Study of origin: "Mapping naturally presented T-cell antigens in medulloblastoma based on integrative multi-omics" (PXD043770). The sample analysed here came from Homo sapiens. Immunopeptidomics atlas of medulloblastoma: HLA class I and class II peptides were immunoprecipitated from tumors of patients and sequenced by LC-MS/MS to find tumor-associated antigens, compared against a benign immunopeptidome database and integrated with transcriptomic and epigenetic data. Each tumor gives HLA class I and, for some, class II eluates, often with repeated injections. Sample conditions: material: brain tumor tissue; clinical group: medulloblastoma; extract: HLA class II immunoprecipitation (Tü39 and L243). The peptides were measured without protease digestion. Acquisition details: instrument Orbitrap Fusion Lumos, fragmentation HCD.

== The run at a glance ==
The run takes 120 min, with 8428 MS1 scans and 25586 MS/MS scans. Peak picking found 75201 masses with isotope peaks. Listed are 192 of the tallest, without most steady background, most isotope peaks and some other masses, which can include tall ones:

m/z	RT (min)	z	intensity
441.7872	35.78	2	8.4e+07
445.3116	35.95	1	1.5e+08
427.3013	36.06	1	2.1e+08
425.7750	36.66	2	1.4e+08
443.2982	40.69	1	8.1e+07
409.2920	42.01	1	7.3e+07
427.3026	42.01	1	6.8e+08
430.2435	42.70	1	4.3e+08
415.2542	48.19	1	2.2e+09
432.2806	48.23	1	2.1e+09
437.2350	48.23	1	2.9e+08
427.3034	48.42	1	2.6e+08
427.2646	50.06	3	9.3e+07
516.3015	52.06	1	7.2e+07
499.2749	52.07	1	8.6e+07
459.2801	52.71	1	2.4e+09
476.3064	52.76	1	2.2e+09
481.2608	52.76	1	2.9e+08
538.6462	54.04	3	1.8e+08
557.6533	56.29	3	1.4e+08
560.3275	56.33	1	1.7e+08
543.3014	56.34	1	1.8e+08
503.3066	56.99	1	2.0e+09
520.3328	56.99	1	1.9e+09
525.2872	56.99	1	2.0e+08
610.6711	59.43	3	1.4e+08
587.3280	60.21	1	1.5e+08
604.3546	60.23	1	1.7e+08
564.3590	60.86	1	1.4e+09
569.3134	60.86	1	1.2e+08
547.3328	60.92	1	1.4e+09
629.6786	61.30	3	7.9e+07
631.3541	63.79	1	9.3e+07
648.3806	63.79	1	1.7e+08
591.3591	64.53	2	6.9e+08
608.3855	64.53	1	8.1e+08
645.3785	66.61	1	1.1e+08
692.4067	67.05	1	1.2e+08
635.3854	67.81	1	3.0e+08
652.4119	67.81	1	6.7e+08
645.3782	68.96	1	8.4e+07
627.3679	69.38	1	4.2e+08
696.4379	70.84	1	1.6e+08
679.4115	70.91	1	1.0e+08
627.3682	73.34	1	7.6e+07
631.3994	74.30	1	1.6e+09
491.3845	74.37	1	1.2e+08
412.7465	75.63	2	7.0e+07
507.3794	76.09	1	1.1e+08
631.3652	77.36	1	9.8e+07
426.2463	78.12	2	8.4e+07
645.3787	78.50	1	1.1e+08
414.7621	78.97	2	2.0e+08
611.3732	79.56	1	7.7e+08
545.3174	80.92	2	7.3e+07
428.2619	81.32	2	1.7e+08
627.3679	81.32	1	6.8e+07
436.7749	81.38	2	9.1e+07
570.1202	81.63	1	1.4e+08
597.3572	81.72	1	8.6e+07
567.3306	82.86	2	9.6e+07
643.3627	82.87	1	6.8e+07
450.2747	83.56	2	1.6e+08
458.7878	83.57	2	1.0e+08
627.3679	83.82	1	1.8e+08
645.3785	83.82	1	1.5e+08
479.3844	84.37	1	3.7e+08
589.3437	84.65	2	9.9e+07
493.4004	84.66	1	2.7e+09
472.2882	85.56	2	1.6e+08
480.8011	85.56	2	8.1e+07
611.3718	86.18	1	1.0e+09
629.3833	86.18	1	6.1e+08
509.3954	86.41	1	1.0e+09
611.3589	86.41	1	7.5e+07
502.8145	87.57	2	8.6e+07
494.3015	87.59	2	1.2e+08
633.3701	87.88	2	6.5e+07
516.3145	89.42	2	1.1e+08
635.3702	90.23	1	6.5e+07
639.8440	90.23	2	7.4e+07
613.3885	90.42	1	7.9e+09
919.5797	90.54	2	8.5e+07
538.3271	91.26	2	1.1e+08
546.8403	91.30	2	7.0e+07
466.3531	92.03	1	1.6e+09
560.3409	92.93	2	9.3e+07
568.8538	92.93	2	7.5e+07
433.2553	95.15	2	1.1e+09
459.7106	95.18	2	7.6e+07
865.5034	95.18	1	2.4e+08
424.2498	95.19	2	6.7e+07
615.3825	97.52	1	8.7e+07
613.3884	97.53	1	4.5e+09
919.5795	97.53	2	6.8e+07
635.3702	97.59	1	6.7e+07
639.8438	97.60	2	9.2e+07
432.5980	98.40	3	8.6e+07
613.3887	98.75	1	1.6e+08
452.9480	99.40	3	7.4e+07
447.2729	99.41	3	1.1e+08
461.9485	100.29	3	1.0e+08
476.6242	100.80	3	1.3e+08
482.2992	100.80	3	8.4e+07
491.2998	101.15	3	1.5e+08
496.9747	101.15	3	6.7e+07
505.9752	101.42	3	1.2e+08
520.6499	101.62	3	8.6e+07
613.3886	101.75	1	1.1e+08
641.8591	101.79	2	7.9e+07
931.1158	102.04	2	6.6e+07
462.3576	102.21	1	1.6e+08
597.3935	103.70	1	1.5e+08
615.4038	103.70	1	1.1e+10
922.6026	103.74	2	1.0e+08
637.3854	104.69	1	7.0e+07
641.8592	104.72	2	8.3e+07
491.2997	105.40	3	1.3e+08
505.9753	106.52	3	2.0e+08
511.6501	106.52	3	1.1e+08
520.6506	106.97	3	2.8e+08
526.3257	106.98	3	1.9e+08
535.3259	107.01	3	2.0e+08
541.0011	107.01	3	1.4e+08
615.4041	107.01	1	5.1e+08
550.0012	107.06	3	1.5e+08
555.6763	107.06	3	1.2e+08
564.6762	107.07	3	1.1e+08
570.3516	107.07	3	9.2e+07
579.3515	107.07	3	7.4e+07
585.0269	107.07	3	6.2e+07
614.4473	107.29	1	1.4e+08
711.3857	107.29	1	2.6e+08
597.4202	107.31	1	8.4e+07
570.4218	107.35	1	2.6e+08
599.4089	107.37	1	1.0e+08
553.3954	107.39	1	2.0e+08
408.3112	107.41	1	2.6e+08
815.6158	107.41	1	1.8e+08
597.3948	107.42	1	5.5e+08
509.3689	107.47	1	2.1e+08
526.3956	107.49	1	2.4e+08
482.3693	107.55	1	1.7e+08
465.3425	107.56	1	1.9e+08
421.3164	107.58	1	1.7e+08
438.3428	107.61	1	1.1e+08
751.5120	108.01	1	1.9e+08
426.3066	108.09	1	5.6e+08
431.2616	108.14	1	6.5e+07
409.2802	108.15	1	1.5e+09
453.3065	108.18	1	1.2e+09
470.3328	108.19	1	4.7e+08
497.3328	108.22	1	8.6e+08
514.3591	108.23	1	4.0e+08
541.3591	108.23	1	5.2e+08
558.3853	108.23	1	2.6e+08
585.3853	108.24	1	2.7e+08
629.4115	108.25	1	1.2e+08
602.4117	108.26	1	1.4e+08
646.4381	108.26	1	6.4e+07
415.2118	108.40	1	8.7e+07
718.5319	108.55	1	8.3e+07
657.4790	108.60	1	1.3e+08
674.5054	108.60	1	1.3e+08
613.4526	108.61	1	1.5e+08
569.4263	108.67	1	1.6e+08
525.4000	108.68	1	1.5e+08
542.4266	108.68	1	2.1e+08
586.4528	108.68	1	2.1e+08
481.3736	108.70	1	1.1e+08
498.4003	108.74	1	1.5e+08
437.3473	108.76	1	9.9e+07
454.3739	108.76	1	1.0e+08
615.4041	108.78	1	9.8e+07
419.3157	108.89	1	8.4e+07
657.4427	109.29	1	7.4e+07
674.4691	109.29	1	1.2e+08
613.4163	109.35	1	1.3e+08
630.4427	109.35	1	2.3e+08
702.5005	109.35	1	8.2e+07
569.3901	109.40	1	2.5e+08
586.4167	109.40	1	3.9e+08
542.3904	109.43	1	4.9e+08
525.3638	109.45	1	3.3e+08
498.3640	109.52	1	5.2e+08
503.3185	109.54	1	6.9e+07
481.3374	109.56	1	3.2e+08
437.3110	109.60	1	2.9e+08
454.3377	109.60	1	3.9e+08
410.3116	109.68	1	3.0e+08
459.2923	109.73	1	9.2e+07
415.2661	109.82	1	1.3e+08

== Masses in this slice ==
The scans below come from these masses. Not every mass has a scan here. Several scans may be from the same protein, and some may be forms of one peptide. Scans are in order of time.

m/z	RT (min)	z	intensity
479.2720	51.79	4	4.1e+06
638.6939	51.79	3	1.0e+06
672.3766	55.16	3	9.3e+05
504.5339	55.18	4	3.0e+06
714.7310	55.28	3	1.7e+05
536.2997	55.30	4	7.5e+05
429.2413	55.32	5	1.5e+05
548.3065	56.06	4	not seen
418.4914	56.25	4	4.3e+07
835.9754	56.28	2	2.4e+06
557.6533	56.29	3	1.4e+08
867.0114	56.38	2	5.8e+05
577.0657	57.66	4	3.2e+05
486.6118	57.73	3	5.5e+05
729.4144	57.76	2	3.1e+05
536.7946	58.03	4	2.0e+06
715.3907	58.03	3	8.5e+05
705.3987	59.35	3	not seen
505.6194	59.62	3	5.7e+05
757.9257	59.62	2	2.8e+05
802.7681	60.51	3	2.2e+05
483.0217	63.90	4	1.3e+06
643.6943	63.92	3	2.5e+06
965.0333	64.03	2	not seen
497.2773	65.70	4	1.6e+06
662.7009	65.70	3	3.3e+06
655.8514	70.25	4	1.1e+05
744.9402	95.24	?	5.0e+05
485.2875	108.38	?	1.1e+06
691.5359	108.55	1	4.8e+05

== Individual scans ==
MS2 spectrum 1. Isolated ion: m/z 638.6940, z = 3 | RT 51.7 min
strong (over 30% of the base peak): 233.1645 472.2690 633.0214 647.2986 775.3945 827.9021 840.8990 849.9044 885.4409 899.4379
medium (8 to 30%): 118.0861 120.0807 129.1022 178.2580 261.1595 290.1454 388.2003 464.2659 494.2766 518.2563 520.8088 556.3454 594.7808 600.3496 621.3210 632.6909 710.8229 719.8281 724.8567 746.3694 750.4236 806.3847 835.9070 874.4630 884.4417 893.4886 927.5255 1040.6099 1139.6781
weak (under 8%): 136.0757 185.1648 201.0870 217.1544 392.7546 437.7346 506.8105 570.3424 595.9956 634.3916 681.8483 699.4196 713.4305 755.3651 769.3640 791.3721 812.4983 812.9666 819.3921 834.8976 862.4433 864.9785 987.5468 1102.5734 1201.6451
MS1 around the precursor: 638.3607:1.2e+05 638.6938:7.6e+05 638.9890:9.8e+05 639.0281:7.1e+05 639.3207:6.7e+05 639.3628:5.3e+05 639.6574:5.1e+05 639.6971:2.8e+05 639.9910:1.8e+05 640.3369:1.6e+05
Interpreted peaks: 775.3945 [y6] | 633.0214 [prec-NH3 3+] | 647.2986 [y5] | 632.6909 [prec-H2O 3+] | 893.4886 [y16 2+] | 874.4630 [y7] | 388.2003 [y6 2+] | 927.5255 [b9] | 600.3496 [b6] | 1139.6781 [b11] | 518.2563 [y4] | 494.2766 [y8 2+] | 290.1454 [y2] | 750.4236 [y13 2+] | 464.2659 [b9 2+] | 520.8088 [b10 2+] | 1040.6099 [b10] | 1102.5734 [y9] | 987.5468 [y8] | 812.4983 [b8] | 570.3424 [b11 2+] | 713.4305 [b7] | 864.9785 [y15 2+] | 595.9956 [y16 3+] | 634.3916 [b12 2+] | 812.9666 [b15 2+] | 1201.6451 [y10] | 437.7346 [y7 2+]
Call: KGTQGKIVDLVKELDRD (prob. 0.99)
From: Alpha-1-antitrypsin (SERPINA1, P01009)

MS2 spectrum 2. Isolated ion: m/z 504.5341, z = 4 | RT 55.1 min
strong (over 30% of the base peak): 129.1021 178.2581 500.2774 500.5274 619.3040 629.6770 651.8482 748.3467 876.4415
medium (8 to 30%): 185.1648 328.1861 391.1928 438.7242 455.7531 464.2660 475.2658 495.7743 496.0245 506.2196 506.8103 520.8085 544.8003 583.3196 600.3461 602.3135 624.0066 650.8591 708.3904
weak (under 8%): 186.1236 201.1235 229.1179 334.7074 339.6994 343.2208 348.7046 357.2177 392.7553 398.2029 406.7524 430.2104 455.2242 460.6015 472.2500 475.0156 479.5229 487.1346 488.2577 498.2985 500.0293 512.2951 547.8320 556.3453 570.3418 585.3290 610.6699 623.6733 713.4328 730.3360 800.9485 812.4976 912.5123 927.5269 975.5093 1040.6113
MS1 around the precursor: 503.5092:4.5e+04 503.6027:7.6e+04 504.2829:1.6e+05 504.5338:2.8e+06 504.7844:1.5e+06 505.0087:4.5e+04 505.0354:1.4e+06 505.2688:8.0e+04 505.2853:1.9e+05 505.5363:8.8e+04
Relative to scan 1, the neutral mass is about 101.05 Da heavier. The peaks in common include scan 1's b6, b7, b8, b9, b9 2+, b10, b10 2+ and b11 2+. Moved by the same mass, divided by the ion's charge: scan 1's y2 to 391.1928 (y3 here), y4 to 619.3040 (y5 here), y5 to 748.3467 (y6 here), y6 to 876.4415 (y7 here), y6 2+ to 438.7242 (y7 2+ here).
Interpreted peaks: 500.5274 [prec-NH3 4+ M+1] | 500.2774 [prec-NH3 4+] | 748.3467 [y6] | 876.4415 [y7] | 619.3040 [y5] | 651.8482 [y11 2+] | 629.6770 [y17 3+] | 602.3135 [y10 2+] | 438.7242 [y7 2+] | 708.3904 [y12 2+] | 506.2196 [y4] | 600.3461 [b6] | 544.8003 [y9 2+] | 464.2660 [b9 2+] | 328.1861 [internal IVD] | 520.8085 [b10 2+] | 583.3196 [b6-NH3] | 455.7531 [b9-NH3 2+] | 391.1928 [y3] | 512.2951 [b10-NH3 2+] | 800.9485 [y14 2+] | 975.5093 [y8] | 186.1236 [b2] | 455.2242 [b5-NH3] | 488.2577 [y8 2+] | 398.2029 [b4-NH3] | 229.1179 [internal DL] | 472.2500 [b5] | 348.7046 [b7-NH3 2+] | 570.3418 [b11 2+] | 430.2104 [y7-NH3 2+] | 357.2177 [b7 2+] | 500.0293 [prec-H2O 4+] | 713.4328 [b7] | 406.7524 [b8 2+] | 730.3360 [y6-H2O] | 201.1235 [internal DL-CO] | 1040.6113 [b10] | 610.6699 [y16 3+] | 927.5269 [b9] | 812.4976 [b8]
Call: KGTQGKIVDLVKELDRDT (prob. 0.99)
From: Alpha-1-antitrypsin (SERPINA1, P01009)

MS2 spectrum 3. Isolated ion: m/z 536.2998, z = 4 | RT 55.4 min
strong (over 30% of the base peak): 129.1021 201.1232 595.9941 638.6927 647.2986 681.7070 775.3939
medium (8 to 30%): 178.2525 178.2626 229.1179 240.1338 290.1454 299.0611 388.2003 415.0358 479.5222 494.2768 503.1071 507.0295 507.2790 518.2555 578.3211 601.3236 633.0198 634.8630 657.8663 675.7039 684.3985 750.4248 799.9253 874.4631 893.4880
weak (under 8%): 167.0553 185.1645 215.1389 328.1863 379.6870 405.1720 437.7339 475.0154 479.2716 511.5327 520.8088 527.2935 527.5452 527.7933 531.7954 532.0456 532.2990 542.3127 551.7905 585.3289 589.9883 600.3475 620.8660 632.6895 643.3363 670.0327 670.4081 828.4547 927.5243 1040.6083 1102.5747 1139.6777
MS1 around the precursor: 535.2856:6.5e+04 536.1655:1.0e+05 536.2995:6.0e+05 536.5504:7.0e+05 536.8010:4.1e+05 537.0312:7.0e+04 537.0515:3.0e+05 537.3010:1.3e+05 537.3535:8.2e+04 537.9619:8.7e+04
Relative to scan 1, the neutral mass is about 228.11 Da heavier. Recurring here: that scan's y6 2+, y7, y7 2+, y8 2+, y9, y13 2+, y16 2+ and y16 3+. Moved by the same mass, divided by the ion's charge: scan 1's b6 to 828.4547 (b8 here), b8 to 1040.6083 (b10 here), b9 2+ to 578.3211 (b11 2+ here), b10 2+ to 634.8630 (b12 2+ here), b11 2+ to 684.3985 (b13 2+ here).
Interpreted peaks: 638.6927 [y17 3+] | 647.2986 [y5] | 681.7070 [y18 3+] | 775.3939 [y6] | 201.1232 [a2] | 595.9941 [y16 3+] | 388.2003 [y6 2+] | 229.1179 [b2] | 494.2768 [y8 2+] | 634.8630 [b12 2+] | 578.3211 [b11 2+] | 518.2555 [y4] | 657.8663 [y11 2+] | 750.4248 [y13 2+] | 893.4880 [y16 2+] | 601.3236 [y10 2+] | 479.5222 [y17 4+ M+1] | 874.4631 [y7] | 290.1454 [y2] | 684.3985 [b13 2+] | 405.1720 [y3] | 532.0456 [prec-NH3 4+] | 551.7905 [y9 2+] | 532.2990 [prec-NH3 4+ M+1] | 479.2716 [y17 4+] | 520.8088 [b10 2+] | 437.7339 [y7 2+] | 511.5327 [y18 4+] | 1040.6083 [b10] | 379.6870 [y6-NH3 2+] | 828.4547 [b8] | 328.1863 [internal IVD] | 1102.5747 [y9] | 542.3127 [b15 3+] | 643.3363 [b6] | 531.7954 [prec-H2O 4+]
Call: VEKGTQGKIVDLVKELDRD (prob. 0.99)
From: Alpha-1-antitrypsin (SERPINA1, P01009)

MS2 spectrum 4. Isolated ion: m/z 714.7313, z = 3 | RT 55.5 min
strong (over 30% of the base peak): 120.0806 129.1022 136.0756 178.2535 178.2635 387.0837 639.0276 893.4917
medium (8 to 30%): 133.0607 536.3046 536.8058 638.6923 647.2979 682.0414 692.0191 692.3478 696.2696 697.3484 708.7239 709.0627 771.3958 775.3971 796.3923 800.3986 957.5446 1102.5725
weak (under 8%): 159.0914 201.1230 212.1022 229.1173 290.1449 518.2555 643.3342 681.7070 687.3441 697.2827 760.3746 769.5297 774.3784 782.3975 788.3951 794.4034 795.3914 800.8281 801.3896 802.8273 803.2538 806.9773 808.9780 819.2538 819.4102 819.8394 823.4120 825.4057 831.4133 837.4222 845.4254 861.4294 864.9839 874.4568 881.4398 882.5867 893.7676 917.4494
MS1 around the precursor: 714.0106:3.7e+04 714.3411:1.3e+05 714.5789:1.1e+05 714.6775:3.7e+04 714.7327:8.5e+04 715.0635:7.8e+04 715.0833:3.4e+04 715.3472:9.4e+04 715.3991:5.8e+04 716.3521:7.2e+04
Same neutral mass as scan 3, at another charge and at about the same time. Recurring here: scan 3's y4, y5, y6, y7, y9, y16 2+, y17 3+ and y18 3+.
Interpreted peaks: 893.4917 [y16 2+] | 639.0276 [y17 3+ M+1] | 638.6923 [y17 3+] | 775.3971 [y6] | 709.0627 [prec-NH3 3+] | 682.0414 [y18 3+ M+1] | 957.5446 [y17 2+] | 647.2979 [y5] | 708.7239 [prec-H2O 3+] | 1102.5725 [y9] | 229.1173 [b2] | 201.1230 [a2] | 681.7070 [y18 3+] | 874.4568 [y7] | 518.2555 [y4] | 290.1449 [y2] | 643.3342 [b6] | 864.9839 [y15 2+]
Call: VEKGTQGKIVDLVKELDRD (prob. 0.99)
From: Alpha-1-antitrypsin (SERPINA1, P01009)

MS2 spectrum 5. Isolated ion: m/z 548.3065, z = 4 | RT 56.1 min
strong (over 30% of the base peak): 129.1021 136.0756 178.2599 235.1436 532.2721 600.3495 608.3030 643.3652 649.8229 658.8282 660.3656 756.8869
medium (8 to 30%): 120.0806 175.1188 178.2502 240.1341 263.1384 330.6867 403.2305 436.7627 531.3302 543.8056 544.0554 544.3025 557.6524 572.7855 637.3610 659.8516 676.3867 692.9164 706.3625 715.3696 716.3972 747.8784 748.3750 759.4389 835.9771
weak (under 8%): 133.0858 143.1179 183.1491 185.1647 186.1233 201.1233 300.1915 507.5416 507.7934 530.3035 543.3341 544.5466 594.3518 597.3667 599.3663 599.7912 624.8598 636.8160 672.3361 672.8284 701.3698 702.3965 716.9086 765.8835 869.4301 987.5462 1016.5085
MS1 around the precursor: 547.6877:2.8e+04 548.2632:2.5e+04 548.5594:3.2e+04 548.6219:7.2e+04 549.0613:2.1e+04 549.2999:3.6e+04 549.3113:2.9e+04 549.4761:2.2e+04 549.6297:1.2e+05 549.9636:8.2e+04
Interpreted peaks: 235.1436 [a2] | 643.3652 [y17 3+] | 136.0756 [imm(Y)] | 660.3656 [y5] | 532.2721 [y4] | 600.3495 [y10 2+] | 676.3867 [y18 3+] | 263.1384 [b2] | 330.6867 [y5 2+] | 557.6524 [y15 3+] | 659.8516 [b12 2+] | 835.9771 [y15 2+] | 544.3025 [prec-NH3 4+ M+1] | 175.1188 [y1] | 436.7627 [y7 2+] | 544.0554 [prec-NH3 4+] | 692.9164 [y12 2+] | 716.3972 [b13 2+] | 543.8056 [y9 2+] | 403.2305 [y3] | 759.4389 [y6] | 987.5462 [y8] | 507.7934 [y18 4+ M+1] | 507.5416 [y18 4+] | 186.1233 [internal KG]
Call: YVEKGTQGKIVDLVKELDR (prob. 0.99)
From: Alpha-1-antitrypsin (SERPINA1, P01009)

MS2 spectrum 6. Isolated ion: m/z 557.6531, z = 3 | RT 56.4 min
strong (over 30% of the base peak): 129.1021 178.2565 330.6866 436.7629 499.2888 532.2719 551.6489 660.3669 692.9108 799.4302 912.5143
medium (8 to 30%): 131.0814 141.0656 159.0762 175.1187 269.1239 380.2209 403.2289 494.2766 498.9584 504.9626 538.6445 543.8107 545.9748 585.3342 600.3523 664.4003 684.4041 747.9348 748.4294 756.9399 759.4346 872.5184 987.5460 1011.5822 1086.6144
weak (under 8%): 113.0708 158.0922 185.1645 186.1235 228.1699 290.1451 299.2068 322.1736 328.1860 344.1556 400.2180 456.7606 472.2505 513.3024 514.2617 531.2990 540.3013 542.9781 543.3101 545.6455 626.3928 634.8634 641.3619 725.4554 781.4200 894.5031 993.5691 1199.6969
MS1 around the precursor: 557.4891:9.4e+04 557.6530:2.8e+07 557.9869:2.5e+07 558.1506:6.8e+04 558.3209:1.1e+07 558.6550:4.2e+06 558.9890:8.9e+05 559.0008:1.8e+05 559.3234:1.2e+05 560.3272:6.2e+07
Compared with scan 5, the neutral mass is about 519.26 Da lighter. The peaks in common include scan 5's y5, y5 2+, y6, y7 2+, y8, y9 2+, y10 2+ and y12 2+. Moved by the same mass, divided by the ion's charge: that scan's b12 2+ to 400.2180 (b8 2+ here), b13 2+ to 456.7606 (b9 2+ here).
Interpreted peaks: 660.3669 [y5] | 692.9108 [y12 2+] | 551.6489 [prec-H2O 3+] | 532.2719 [y4] | 799.4302 [b8] | 330.6866 [y5 2+] | 912.5143 [b9] | 436.7629 [y7 2+] | 748.4294 [y13-NH3 2+] | 756.9399 [y13 2+] | 759.4346 [y6] | 175.1187 [y1] | 600.3523 [y10 2+] | 1011.5822 [b10] | 987.5460 [y8] | 504.9626 [y13 3+] | 403.2289 [y3] | 664.4003 [y11 2+] | 538.6445 [y14 3+] | 1086.6144 [y9] | 159.0762 [b2] | 131.0814 [a2] | 141.0656 [b2-H2O] | 269.1239 [b3-H2O] | 585.3342 [b6] | 543.8107 [y9 2+] | 380.2209 [y6 2+] | 872.5184 [y7] | 684.4041 [b7] | 747.9348 [y13-H2O 2+] | 494.2766 [y8 2+] | 186.1235 [internal GK] | 400.2180 [b8 2+] | 322.1736 [y5-NH3 2+] | 781.4200 [b8-H2O] | 1199.6969 [y10] | 894.5031 [b9-H2O] | 993.5691 [b10-H2O] | 344.1556 [b4] | 290.1451 [y2] | 158.0922 [y1-NH3] | 472.2505 [b5] | 634.8634 [b12 2+] | 328.1860 [internal IVD] | 228.1699 [internal VK] | 299.2068 [internal GKI] | 514.2617 [y4-H2O] | 456.7606 [b9 2+]
Call: GTQGKIVDLVKELDR (prob. 0.99)
From: Alpha-1-antitrypsin (SERPINA1, P01009)

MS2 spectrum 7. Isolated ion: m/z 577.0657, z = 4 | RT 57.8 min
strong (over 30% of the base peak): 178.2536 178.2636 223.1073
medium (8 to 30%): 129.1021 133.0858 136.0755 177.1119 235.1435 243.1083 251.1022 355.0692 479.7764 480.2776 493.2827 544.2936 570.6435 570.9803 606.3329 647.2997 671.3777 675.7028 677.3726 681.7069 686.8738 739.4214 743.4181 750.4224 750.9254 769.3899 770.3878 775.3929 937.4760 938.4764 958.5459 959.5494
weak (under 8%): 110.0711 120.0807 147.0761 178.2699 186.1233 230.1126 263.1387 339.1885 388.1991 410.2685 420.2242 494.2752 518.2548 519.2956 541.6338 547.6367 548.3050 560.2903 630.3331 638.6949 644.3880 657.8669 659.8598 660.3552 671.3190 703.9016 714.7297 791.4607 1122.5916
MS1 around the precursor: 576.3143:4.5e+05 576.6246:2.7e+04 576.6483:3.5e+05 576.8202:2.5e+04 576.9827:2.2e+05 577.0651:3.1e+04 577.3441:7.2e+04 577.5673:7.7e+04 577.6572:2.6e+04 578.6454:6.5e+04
Relative to scan 5, the neutral mass is about 115.04 Da heavier. Recurring here: that scan's b2 and b12 2+. Moved by the same mass, divided by the ion's charge: that scan's y3 to 518.2548 (y4 here), y4 to 647.2997 (y5 here), y5 to 775.3929 (y6 here), y5 2+ to 388.1991 (y6 2+ here), y7 2+ to 494.2752 (y8 2+ here).
Interpreted peaks: 136.0755 [imm(Y)] | 235.1435 [a2] | 647.2997 [y5] | 681.7069 [y18 3+] | 775.3929 [y6] | 750.9254 [y13 2+ M+1] | 750.4224 [y13 2+] | 544.2936 [b10-NH3 2+] | 657.8669 [y11 2+] | 263.1387 [b2] | 388.1991 [y6 2+] | 494.2752 [y8 2+] | 714.7297 [y19 3+] | 660.3552 [b12 2+ M+1] | 659.8598 [b12 2+] | 638.6949 [y17 3+] | 518.2548 [y4]
Call: YVEKGTQGKIVDLVKELDRD (prob. 0.90)
From: Alpha-1-antitrypsin (SERPINA1, P01009)
Probably mixed in: SYAGKYVPAIAHLIHS/3 at m/z 576.31, with 243.1083 [y2] | 251.1022 [b2] | 606.3329 [y5] | 677.3726 [y6] | 769.3899 [b7] | 937.4760 [b9] | 958.5459 [y9]

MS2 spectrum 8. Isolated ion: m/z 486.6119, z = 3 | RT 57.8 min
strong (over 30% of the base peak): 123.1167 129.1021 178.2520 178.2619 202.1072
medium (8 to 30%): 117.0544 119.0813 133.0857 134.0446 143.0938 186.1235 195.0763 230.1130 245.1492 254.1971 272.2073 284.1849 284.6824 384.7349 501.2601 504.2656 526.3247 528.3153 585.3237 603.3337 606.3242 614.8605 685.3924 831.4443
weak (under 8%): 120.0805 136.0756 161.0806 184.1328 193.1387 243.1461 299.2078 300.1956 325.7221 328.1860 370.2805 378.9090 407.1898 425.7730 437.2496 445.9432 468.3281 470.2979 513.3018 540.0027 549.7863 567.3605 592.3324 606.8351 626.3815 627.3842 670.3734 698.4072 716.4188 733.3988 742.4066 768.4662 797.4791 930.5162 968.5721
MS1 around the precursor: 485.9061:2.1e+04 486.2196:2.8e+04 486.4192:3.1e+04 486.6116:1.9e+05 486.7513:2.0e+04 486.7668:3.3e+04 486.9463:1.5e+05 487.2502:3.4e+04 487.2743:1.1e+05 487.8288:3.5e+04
Interpreted peaks: 504.2656 [y4] | 230.1130 [b2] | 603.3337 [y5] | 831.4443 [y7] | 134.0446 [y1] | 614.8605 [y11 2+] | 528.3153 [b5] | 585.3237 [y5-H2O] | 670.3734 [y12-NH3 2+] | 716.4188 [y6] | 698.4072 [y6-H2O] | 930.5162 [y8] | 742.4066 [b7] | 328.1860 [internal IVD] | 299.2078 [internal GKI] | 513.3018 [y9-H2O 2+] | 470.2979 [internal LVKE] | 627.3842 [b6]
Call: TQGKIVDLVKELD (prob. 0.99)
From: Alpha-1-antitrypsin (SERPINA1, P01009)

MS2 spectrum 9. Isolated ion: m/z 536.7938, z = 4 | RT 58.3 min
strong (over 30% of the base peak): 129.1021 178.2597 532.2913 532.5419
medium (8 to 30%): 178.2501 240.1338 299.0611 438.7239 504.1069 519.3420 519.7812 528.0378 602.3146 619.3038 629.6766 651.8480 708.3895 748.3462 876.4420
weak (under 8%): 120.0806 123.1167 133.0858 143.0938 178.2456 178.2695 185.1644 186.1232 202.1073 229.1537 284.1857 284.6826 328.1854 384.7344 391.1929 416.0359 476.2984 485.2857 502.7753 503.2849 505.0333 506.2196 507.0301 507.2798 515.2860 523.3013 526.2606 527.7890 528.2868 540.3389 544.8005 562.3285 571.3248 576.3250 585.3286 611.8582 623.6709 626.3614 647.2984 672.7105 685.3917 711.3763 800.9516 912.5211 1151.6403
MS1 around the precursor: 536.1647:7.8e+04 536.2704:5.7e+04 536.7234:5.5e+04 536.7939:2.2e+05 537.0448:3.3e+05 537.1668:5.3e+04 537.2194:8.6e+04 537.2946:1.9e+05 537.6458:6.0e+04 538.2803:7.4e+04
Relative to scan 2, the neutral mass is about 129.04 Da heavier. Shared peaks include scan 2's y7, y7 2+, y9 2+, y10 2+, y11 2+, y12 2+, y14 2+ and y17 3+. Moved by the same mass, divided by the ion's charge: scan 2's b10 2+ to 585.3286 (b11 2+ here).
Interpreted peaks: 532.5419 [prec-NH3 4+] | 532.2913 [prec-H2O 4+] | 748.3462 [y6] | 629.6766 [y17 3+] | 876.4420 [y7] | 619.3038 [y5] | 651.8480 [y11 2+] | 708.3895 [y12 2+] | 438.7239 [y7 2+] | 519.7812 [b10-H2O 2+] | 240.1338 [b2-H2O] | 602.3146 [y10 2+] | 544.8005 [y9 2+] | 576.3250 [b11-H2O 2+] | 506.2196 [y4] | 585.3286 [b11 2+] | 328.1854 [internal IVD] | 391.1929 [y3] | 800.9516 [y14 2+] | 526.2606 [b5-H2O] | 711.3763 [b7-H2O] | 1151.6403 [b11-H2O] | 186.1232 [internal KG]
Call: EKGTQGKIVDLVKELDRDT (prob. 0.99)
From: Alpha-1-antitrypsin (SERPINA1, P01009)

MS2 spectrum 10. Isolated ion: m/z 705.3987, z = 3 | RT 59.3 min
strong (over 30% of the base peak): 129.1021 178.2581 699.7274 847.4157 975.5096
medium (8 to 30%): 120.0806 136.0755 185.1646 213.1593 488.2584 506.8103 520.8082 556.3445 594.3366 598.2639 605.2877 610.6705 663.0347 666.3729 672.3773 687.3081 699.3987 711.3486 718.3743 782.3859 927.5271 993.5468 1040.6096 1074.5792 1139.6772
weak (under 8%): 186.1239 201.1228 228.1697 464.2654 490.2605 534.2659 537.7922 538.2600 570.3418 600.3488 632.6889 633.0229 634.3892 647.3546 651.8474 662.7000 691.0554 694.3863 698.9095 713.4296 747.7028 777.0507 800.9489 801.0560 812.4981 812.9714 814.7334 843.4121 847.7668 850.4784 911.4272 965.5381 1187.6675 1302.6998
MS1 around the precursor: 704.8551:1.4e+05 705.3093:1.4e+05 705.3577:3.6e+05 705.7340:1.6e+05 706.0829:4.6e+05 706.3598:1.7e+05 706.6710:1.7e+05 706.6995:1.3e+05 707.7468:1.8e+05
Relative to scan 2, this peptide measures about 99.07 Da heavier. The peaks in common include scan 2's b6, b7, b8, b9, b9 2+, b10, b10 2+ and b11 2+. Shifted by that mass: that scan's y3 to 490.2605 (y4 here), y4 to 605.2877 (y5 here), y5 to 718.3743 (y6 here), y6 to 847.4157 (y7 here), y7 to 975.5096 (y8 here).
Interpreted peaks: 975.5096 [y8] | 847.4157 [y7] | 699.7274 [prec-NH3 3+] | 718.3743 [y6] | 699.3987 [prec-H2O 3+] | 1139.6772 [b11] | 488.2584 [y8 2+] | 185.1646 [internal IV-CO] | 993.5468 [y18 2+] | 927.5271 [b9] | 213.1593 [internal IV] | 1074.5792 [y9] | 520.8082 [b10 2+] | 594.3366 [y10 2+] | 663.0347 [y18 3+ M+1] | 1040.6096 [b10] | 605.2877 [y5] | 850.4784 [y15 2+] | 662.7000 [y18 3+] | 812.4981 [b8] | 698.9095 [b13 2+] | 634.3892 [b12 2+] | 464.2654 [b9 2+] | 490.2605 [y4] | 600.3488 [b6] | 570.3418 [b11 2+] | 812.9714 [b15 2+] | 537.7922 [y9 2+] | 713.4296 [b7] | 1302.6998 [y11] | 1187.6675 [y10] | 651.8474 [y11 2+] | 186.1239 [b2] | 228.1697 [internal VK] | 201.1228 [y2-H2O]
Call: KGTQGKIVDLVKELDRDTV (prob. 0.99)
From: Alpha-1-antitrypsin (SERPINA1, P01009)

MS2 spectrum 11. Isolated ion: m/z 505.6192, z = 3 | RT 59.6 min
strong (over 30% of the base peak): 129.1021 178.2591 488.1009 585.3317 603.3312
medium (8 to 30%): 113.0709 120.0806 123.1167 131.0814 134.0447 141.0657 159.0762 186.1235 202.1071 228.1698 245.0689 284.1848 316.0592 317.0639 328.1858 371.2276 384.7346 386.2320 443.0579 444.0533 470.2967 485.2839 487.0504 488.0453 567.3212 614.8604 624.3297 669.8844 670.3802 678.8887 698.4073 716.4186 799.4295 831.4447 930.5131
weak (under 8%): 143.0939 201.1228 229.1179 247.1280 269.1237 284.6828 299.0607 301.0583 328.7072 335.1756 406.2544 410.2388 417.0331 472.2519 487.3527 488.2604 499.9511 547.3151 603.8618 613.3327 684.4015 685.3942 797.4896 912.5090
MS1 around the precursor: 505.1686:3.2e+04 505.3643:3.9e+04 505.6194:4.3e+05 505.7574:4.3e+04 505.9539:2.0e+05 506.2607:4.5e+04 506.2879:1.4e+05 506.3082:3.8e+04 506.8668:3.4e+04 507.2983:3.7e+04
Against scan 8, this peptide measures about 57.02 Da heavier. The peaks in common include that scan's y1, y5, y6, y7, y8 and y11 2+. Moved by the same mass: that scan's b5 to 585.3317 (b6 here), b6 to 684.4015 (b7 here), b7 to 799.4295 (b8 here).
Interpreted peaks: 585.3317 [b6] | 603.3312 [y5] | 831.4447 [y7] | 131.0814 [a2] | 159.0762 [b2] | 134.0447 [y1] | 799.4295 [b8] | 670.3802 [y12-NH3 2+] | 614.8604 [y11 2+] | 141.0657 [b2-H2O] | 716.4186 [y6] | 930.5131 [y8] | 371.2276 [internal KEL] | 470.2967 [internal LVKE] | 669.8844 [y12-H2O 2+] | 328.1858 [internal IVD] | 678.8887 [y12 2+] | 698.4073 [y6-H2O] | 567.3212 [b6-H2O] | 269.1237 [b3-H2O] | 472.2519 [b5] | 684.4015 [b7] | 247.1280 [y2] | 912.5090 [b9] | 229.1179 [y2-H2O]
Call: GTQGKIVDLVKELD (prob. 0.99)
From: Alpha-1-antitrypsin (SERPINA1, P01009)

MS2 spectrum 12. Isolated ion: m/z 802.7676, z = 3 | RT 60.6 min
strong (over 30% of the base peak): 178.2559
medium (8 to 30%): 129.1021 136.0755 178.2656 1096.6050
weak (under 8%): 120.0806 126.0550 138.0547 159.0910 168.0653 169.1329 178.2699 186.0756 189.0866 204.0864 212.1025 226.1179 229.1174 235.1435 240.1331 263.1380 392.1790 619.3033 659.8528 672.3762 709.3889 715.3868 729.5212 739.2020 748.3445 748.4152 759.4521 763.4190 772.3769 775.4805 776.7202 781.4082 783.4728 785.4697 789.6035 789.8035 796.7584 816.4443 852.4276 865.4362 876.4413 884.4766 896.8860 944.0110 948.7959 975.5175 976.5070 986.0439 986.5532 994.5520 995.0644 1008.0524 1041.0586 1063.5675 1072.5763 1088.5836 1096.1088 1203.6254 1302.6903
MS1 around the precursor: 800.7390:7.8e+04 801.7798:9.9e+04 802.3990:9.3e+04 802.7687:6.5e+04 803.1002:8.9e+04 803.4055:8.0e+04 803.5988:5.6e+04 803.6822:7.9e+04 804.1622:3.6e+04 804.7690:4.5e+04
Against scan 7, this peptide measures about 101.05 Da heavier. Shared peaks include that scan's b2 and b12 2+. Shifted by that mass, divided by the ion's charge: that scan's y4 to 619.3033 (y5 here), y5 to 748.3445 (y6 here), y6 to 876.4413 (y7 here), y17 3+ to 672.3762 (y18 3+ here), y18 3+ to 715.3868 (y19 3+ here).
Interpreted peaks: 136.0755 [imm(Y)] | 876.4413 [y7] | 235.1435 [a2] | 944.0110 [y17 2+] | 748.3445 [y6] | 1072.5763 [y19 2+] | 263.1380 [b2] | 975.5175 [y8] | 1088.5836 [y9] | 672.3762 [y18 3+] | 1203.6254 [y10] | 619.3033 [y5] | 1008.0524 [y18 2+] | 715.3868 [y19 3+] | 796.7584 [prec-H2O 3+] | 1302.6903 [y11] | 748.4152 [y20 3+] | 763.4190 [y13-H2O 2+] | 1063.5675 [y19-H2O 2+] | 392.1790 [b3] | 659.8528 [b12 2+]
Call: YVEKGTQGKIVDLVKELDRDT (prob. 0.98)
From: Alpha-1-antitrypsin (SERPINA1, P01009)

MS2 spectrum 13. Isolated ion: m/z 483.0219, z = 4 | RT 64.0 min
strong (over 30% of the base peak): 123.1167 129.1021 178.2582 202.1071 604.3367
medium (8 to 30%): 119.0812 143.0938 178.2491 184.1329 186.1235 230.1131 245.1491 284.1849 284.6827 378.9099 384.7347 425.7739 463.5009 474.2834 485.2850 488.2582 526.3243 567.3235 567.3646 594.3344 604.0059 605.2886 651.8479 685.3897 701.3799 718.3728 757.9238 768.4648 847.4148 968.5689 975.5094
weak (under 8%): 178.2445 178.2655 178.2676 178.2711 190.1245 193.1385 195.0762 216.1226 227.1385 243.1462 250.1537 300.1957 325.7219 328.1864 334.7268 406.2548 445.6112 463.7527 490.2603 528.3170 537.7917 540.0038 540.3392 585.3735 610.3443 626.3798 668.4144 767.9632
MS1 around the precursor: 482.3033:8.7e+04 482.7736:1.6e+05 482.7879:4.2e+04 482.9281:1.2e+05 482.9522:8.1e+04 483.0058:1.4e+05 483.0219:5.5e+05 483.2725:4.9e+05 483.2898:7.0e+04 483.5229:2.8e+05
Compared with scan 10, this peptide measures about 185.12 Da lighter. The peaks in common include that scan's y5, y6, y7, y8, y8 2+, y9 2+, y10 2+ and y11 2+. Moved by the same mass, divided by the ion's charge: that scan's b7 to 528.3170 (b5 here), y15 2+ to 757.9238 (y13 2+ here).
Interpreted peaks: 847.4148 [y7] | 651.8479 [y11 2+] | 757.9238 [y13 2+] | 975.5094 [y8] | 701.3799 [y12 2+] | 718.3728 [y6] | 567.3235 [y15 3+] | 488.2582 [y8 2+] | 230.1131 [b2] | 605.2886 [y5] | 594.3344 [y10 2+] | 537.7917 [y9 2+] | 528.3170 [b5] | 328.1864 [internal IVD] | 490.2603 [y4]
Call: TQGKIVDLVKELDRDTV (prob. 0.99)
From: Alpha-1-antitrypsin (SERPINA1, P01009)

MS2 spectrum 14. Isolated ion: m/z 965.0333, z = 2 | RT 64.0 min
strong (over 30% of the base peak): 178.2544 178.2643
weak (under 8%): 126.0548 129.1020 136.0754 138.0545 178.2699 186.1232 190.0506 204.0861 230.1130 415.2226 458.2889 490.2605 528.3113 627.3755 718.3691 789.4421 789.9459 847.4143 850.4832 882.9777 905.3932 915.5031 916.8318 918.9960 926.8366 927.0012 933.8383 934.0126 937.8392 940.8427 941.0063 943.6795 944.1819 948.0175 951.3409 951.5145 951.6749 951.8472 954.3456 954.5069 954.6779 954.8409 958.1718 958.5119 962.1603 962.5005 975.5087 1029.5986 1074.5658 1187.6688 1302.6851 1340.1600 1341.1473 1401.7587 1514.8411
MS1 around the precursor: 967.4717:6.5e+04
The same neutral mass as scan 13, in a different charge state and at about the same time. Recurring here: that scan's b2, b5, y4, y6, y7 and y8.
Interpreted peaks: 789.9459 [b14-NH3 2+] | 1401.7587 [y12] | 1302.6851 [y11] | 850.4832 [y15 2+] | 1514.8411 [y13] | 1187.6688 [y10] | 789.4421 [b14-H2O 2+] | 230.1130 [b2] | 975.5087 [y8] | 490.2605 [y4] | 718.3691 [y6] | 847.4143 [y7] | 1074.5658 [y9] | 627.3755 [b6] | 528.3113 [b5] | 415.2226 [b4]
Call: TQGKIVDLVKELDRDTV (prob. 0.99)
From: Alpha-1-antitrypsin (SERPINA1, P01009)

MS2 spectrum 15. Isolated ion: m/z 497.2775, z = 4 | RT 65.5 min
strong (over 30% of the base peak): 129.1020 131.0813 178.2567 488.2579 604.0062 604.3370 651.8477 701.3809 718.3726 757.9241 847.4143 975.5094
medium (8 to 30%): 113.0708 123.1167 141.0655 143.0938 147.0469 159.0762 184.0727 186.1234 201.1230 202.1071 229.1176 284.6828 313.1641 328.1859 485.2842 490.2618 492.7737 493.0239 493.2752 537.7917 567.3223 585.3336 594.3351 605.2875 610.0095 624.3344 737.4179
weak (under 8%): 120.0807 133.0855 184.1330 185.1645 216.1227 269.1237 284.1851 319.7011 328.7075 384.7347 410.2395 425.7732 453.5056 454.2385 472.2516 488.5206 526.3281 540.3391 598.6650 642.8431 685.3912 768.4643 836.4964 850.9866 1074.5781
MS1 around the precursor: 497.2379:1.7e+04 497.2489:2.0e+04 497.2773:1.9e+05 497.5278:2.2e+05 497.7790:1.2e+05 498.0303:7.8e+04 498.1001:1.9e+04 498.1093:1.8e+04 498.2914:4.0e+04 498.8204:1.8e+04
Compared with scan 13, this peptide measures about 57.02 Da heavier. Recurring here: scan 13's y8, y8 2+, y9 2+, y10 2+, y11 2+, y12 2+, y13 2+ and y15 3+. Shifted by that mass: that scan's b5 to 585.3336 (b6 here).
Interpreted peaks: 651.8477 [y11 2+] | 847.4143 [y7] | 975.5094 [y8] | 131.0813 [a2] | 488.2579 [y8 2+] | 718.3726 [y6] | 701.3809 [y12 2+] | 757.9241 [y13 2+] | 567.3223 [y15 3+] | 585.3336 [b6] | 159.0762 [b2] | 493.0239 [prec-NH3 4+] | 594.3351 [y10 2+] | 537.7917 [y9 2+] | 605.2875 [y5] | 141.0655 [b2-H2O] | 493.2752 [prec-NH3 4+ M+1] | 610.0095 [y16 3+] | 492.7737 [prec-H2O 4+] | 186.1234 [internal GK] | 328.1859 [internal IVD] | 229.1176 [internal DL] | 201.1230 [y2-H2O] | 490.2618 [y4] | 269.1237 [b3-H2O] | 472.2516 [b5] | 642.8431 [y11-H2O 2+] | 1074.5781 [y9] | 454.2385 [b5-H2O]
Call: GTQGKIVDLVKELDRDTV (prob. 0.99)
From: Alpha-1-antitrypsin (SERPINA1, P01009)

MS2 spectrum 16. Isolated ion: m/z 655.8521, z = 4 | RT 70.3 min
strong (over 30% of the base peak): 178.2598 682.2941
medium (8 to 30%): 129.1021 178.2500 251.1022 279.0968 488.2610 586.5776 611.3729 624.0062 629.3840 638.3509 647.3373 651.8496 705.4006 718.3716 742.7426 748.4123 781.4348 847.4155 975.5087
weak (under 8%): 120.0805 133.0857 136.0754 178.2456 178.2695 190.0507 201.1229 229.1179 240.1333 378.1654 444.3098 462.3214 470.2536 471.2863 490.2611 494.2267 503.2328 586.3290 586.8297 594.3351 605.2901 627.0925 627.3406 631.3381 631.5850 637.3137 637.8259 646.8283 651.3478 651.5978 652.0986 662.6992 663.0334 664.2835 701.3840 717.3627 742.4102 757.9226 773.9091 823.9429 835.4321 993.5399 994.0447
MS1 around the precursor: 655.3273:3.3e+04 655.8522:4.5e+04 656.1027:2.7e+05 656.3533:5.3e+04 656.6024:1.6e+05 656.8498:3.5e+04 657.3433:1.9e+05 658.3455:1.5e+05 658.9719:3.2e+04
Relative to scan 10, this peptide measures about 506.21 Da heavier. The peaks in common include that scan's y6, y7, y8, y8 2+, y10 2+, y11 2+, y18 2+ and y18 3+. Shifted by that mass, divided by the ion's charge: scan 10's b9 2+ to 717.3627 (b13 2+ here), b10 2+ to 773.9091 (b14 2+ here).
Interpreted peaks: 251.1022 [a2] | 781.4348 [y21 3+] | 847.4155 [y7] | 748.4123 [y20 3+] | 488.2610 [y8 2+] | 279.0968 [b2] | 718.3716 [y6] | 975.5087 [y8] | 651.8496 [y11 2+] | 586.5776 [y21 4+ M+1] | 705.4006 [y19 3+] | 717.3627 [b13 2+] | 757.9226 [y13 2+] | 627.3406 [y22 4+ M+1] | 136.0754 [imm(Y)] | 651.3478 [prec-H2O 4+] | 651.5978 [prec-NH3 4+] | 586.8297 [y21 4+ M+2] | 594.3351 [y10 2+] | 627.0925 [y22 4+] | 605.2901 [y5] | 663.0334 [y18 3+ M+1] | 586.3290 [y21 4+] | 994.0447 [y18 2+ M+1] | 378.1654 [b3] | 701.3840 [y12 2+] | 201.1229 [y2-H2O] | 662.6992 [y18 3+] | 773.9091 [b14 2+] | 490.2611 [y4] | 993.5399 [y18 2+]
Call: DYVEKGTQGKIVDLVKELDRDTV (prob. 0.99)
From: Alpha-1-antitrypsin (SERPINA1, P01009)

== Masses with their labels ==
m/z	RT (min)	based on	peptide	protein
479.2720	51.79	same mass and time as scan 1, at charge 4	KGTQGKIVDLVKELDRD	SERPINA1
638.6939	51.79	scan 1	KGTQGKIVDLVKELDRD	SERPINA1
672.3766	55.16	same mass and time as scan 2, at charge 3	KGTQGKIVDLVKELDRDT	SERPINA1
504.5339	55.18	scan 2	KGTQGKIVDLVKELDRDT	SERPINA1
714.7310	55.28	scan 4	VEKGTQGKIVDLVKELDRD	SERPINA1
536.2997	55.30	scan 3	VEKGTQGKIVDLVKELDRD	SERPINA1
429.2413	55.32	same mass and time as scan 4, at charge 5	VEKGTQGKIVDLVKELDRD	SERPINA1
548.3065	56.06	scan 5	YVEKGTQGKIVDLVKELDR	SERPINA1
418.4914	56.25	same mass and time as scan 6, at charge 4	GTQGKIVDLVKELDR	SERPINA1
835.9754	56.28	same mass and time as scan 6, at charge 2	GTQGKIVDLVKELDR	SERPINA1
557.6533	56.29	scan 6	GTQGKIVDLVKELDR	SERPINA1
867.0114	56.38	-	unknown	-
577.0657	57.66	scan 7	YVEKGTQGKIVDLVKELDRD	SERPINA1
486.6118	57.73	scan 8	TQGKIVDLVKELD	SERPINA1
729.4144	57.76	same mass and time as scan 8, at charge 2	TQGKIVDLVKELD	SERPINA1
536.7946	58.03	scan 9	EKGTQGKIVDLVKELDRDT	SERPINA1
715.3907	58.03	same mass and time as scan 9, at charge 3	EKGTQGKIVDLVKELDRDT	SERPINA1
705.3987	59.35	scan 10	KGTQGKIVDLVKELDRDTV	SERPINA1
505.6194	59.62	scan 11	GTQGKIVDLVKELD	SERPINA1
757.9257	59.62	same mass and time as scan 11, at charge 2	GTQGKIVDLVKELD	SERPINA1
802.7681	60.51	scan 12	YVEKGTQGKIVDLVKELDRDT	SERPINA1
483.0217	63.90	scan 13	TQGKIVDLVKELDRDTV	SERPINA1
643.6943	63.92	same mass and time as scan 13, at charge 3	TQGKIVDLVKELDRDTV	SERPINA1
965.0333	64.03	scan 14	TQGKIVDLVKELDRDTV	SERPINA1
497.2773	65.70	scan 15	GTQGKIVDLVKELDRDTV	SERPINA1
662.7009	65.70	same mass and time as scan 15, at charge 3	GTQGKIVDLVKELDRDTV	SERPINA1
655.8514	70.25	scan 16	DYVEKGTQGKIVDLVKELDRDTV	SERPINA1
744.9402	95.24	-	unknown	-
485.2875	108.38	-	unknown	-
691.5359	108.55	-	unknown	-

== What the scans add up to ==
- Scans 1, 2, 3, 4, 5, 6, 7, 8, 9, 10, 11, 12, 13, 14, 15 and 16: 14 peptides of Alpha-1-antitrypsin (SERPINA1, P01009). These scans cover residues 183-205 of its 418 residues.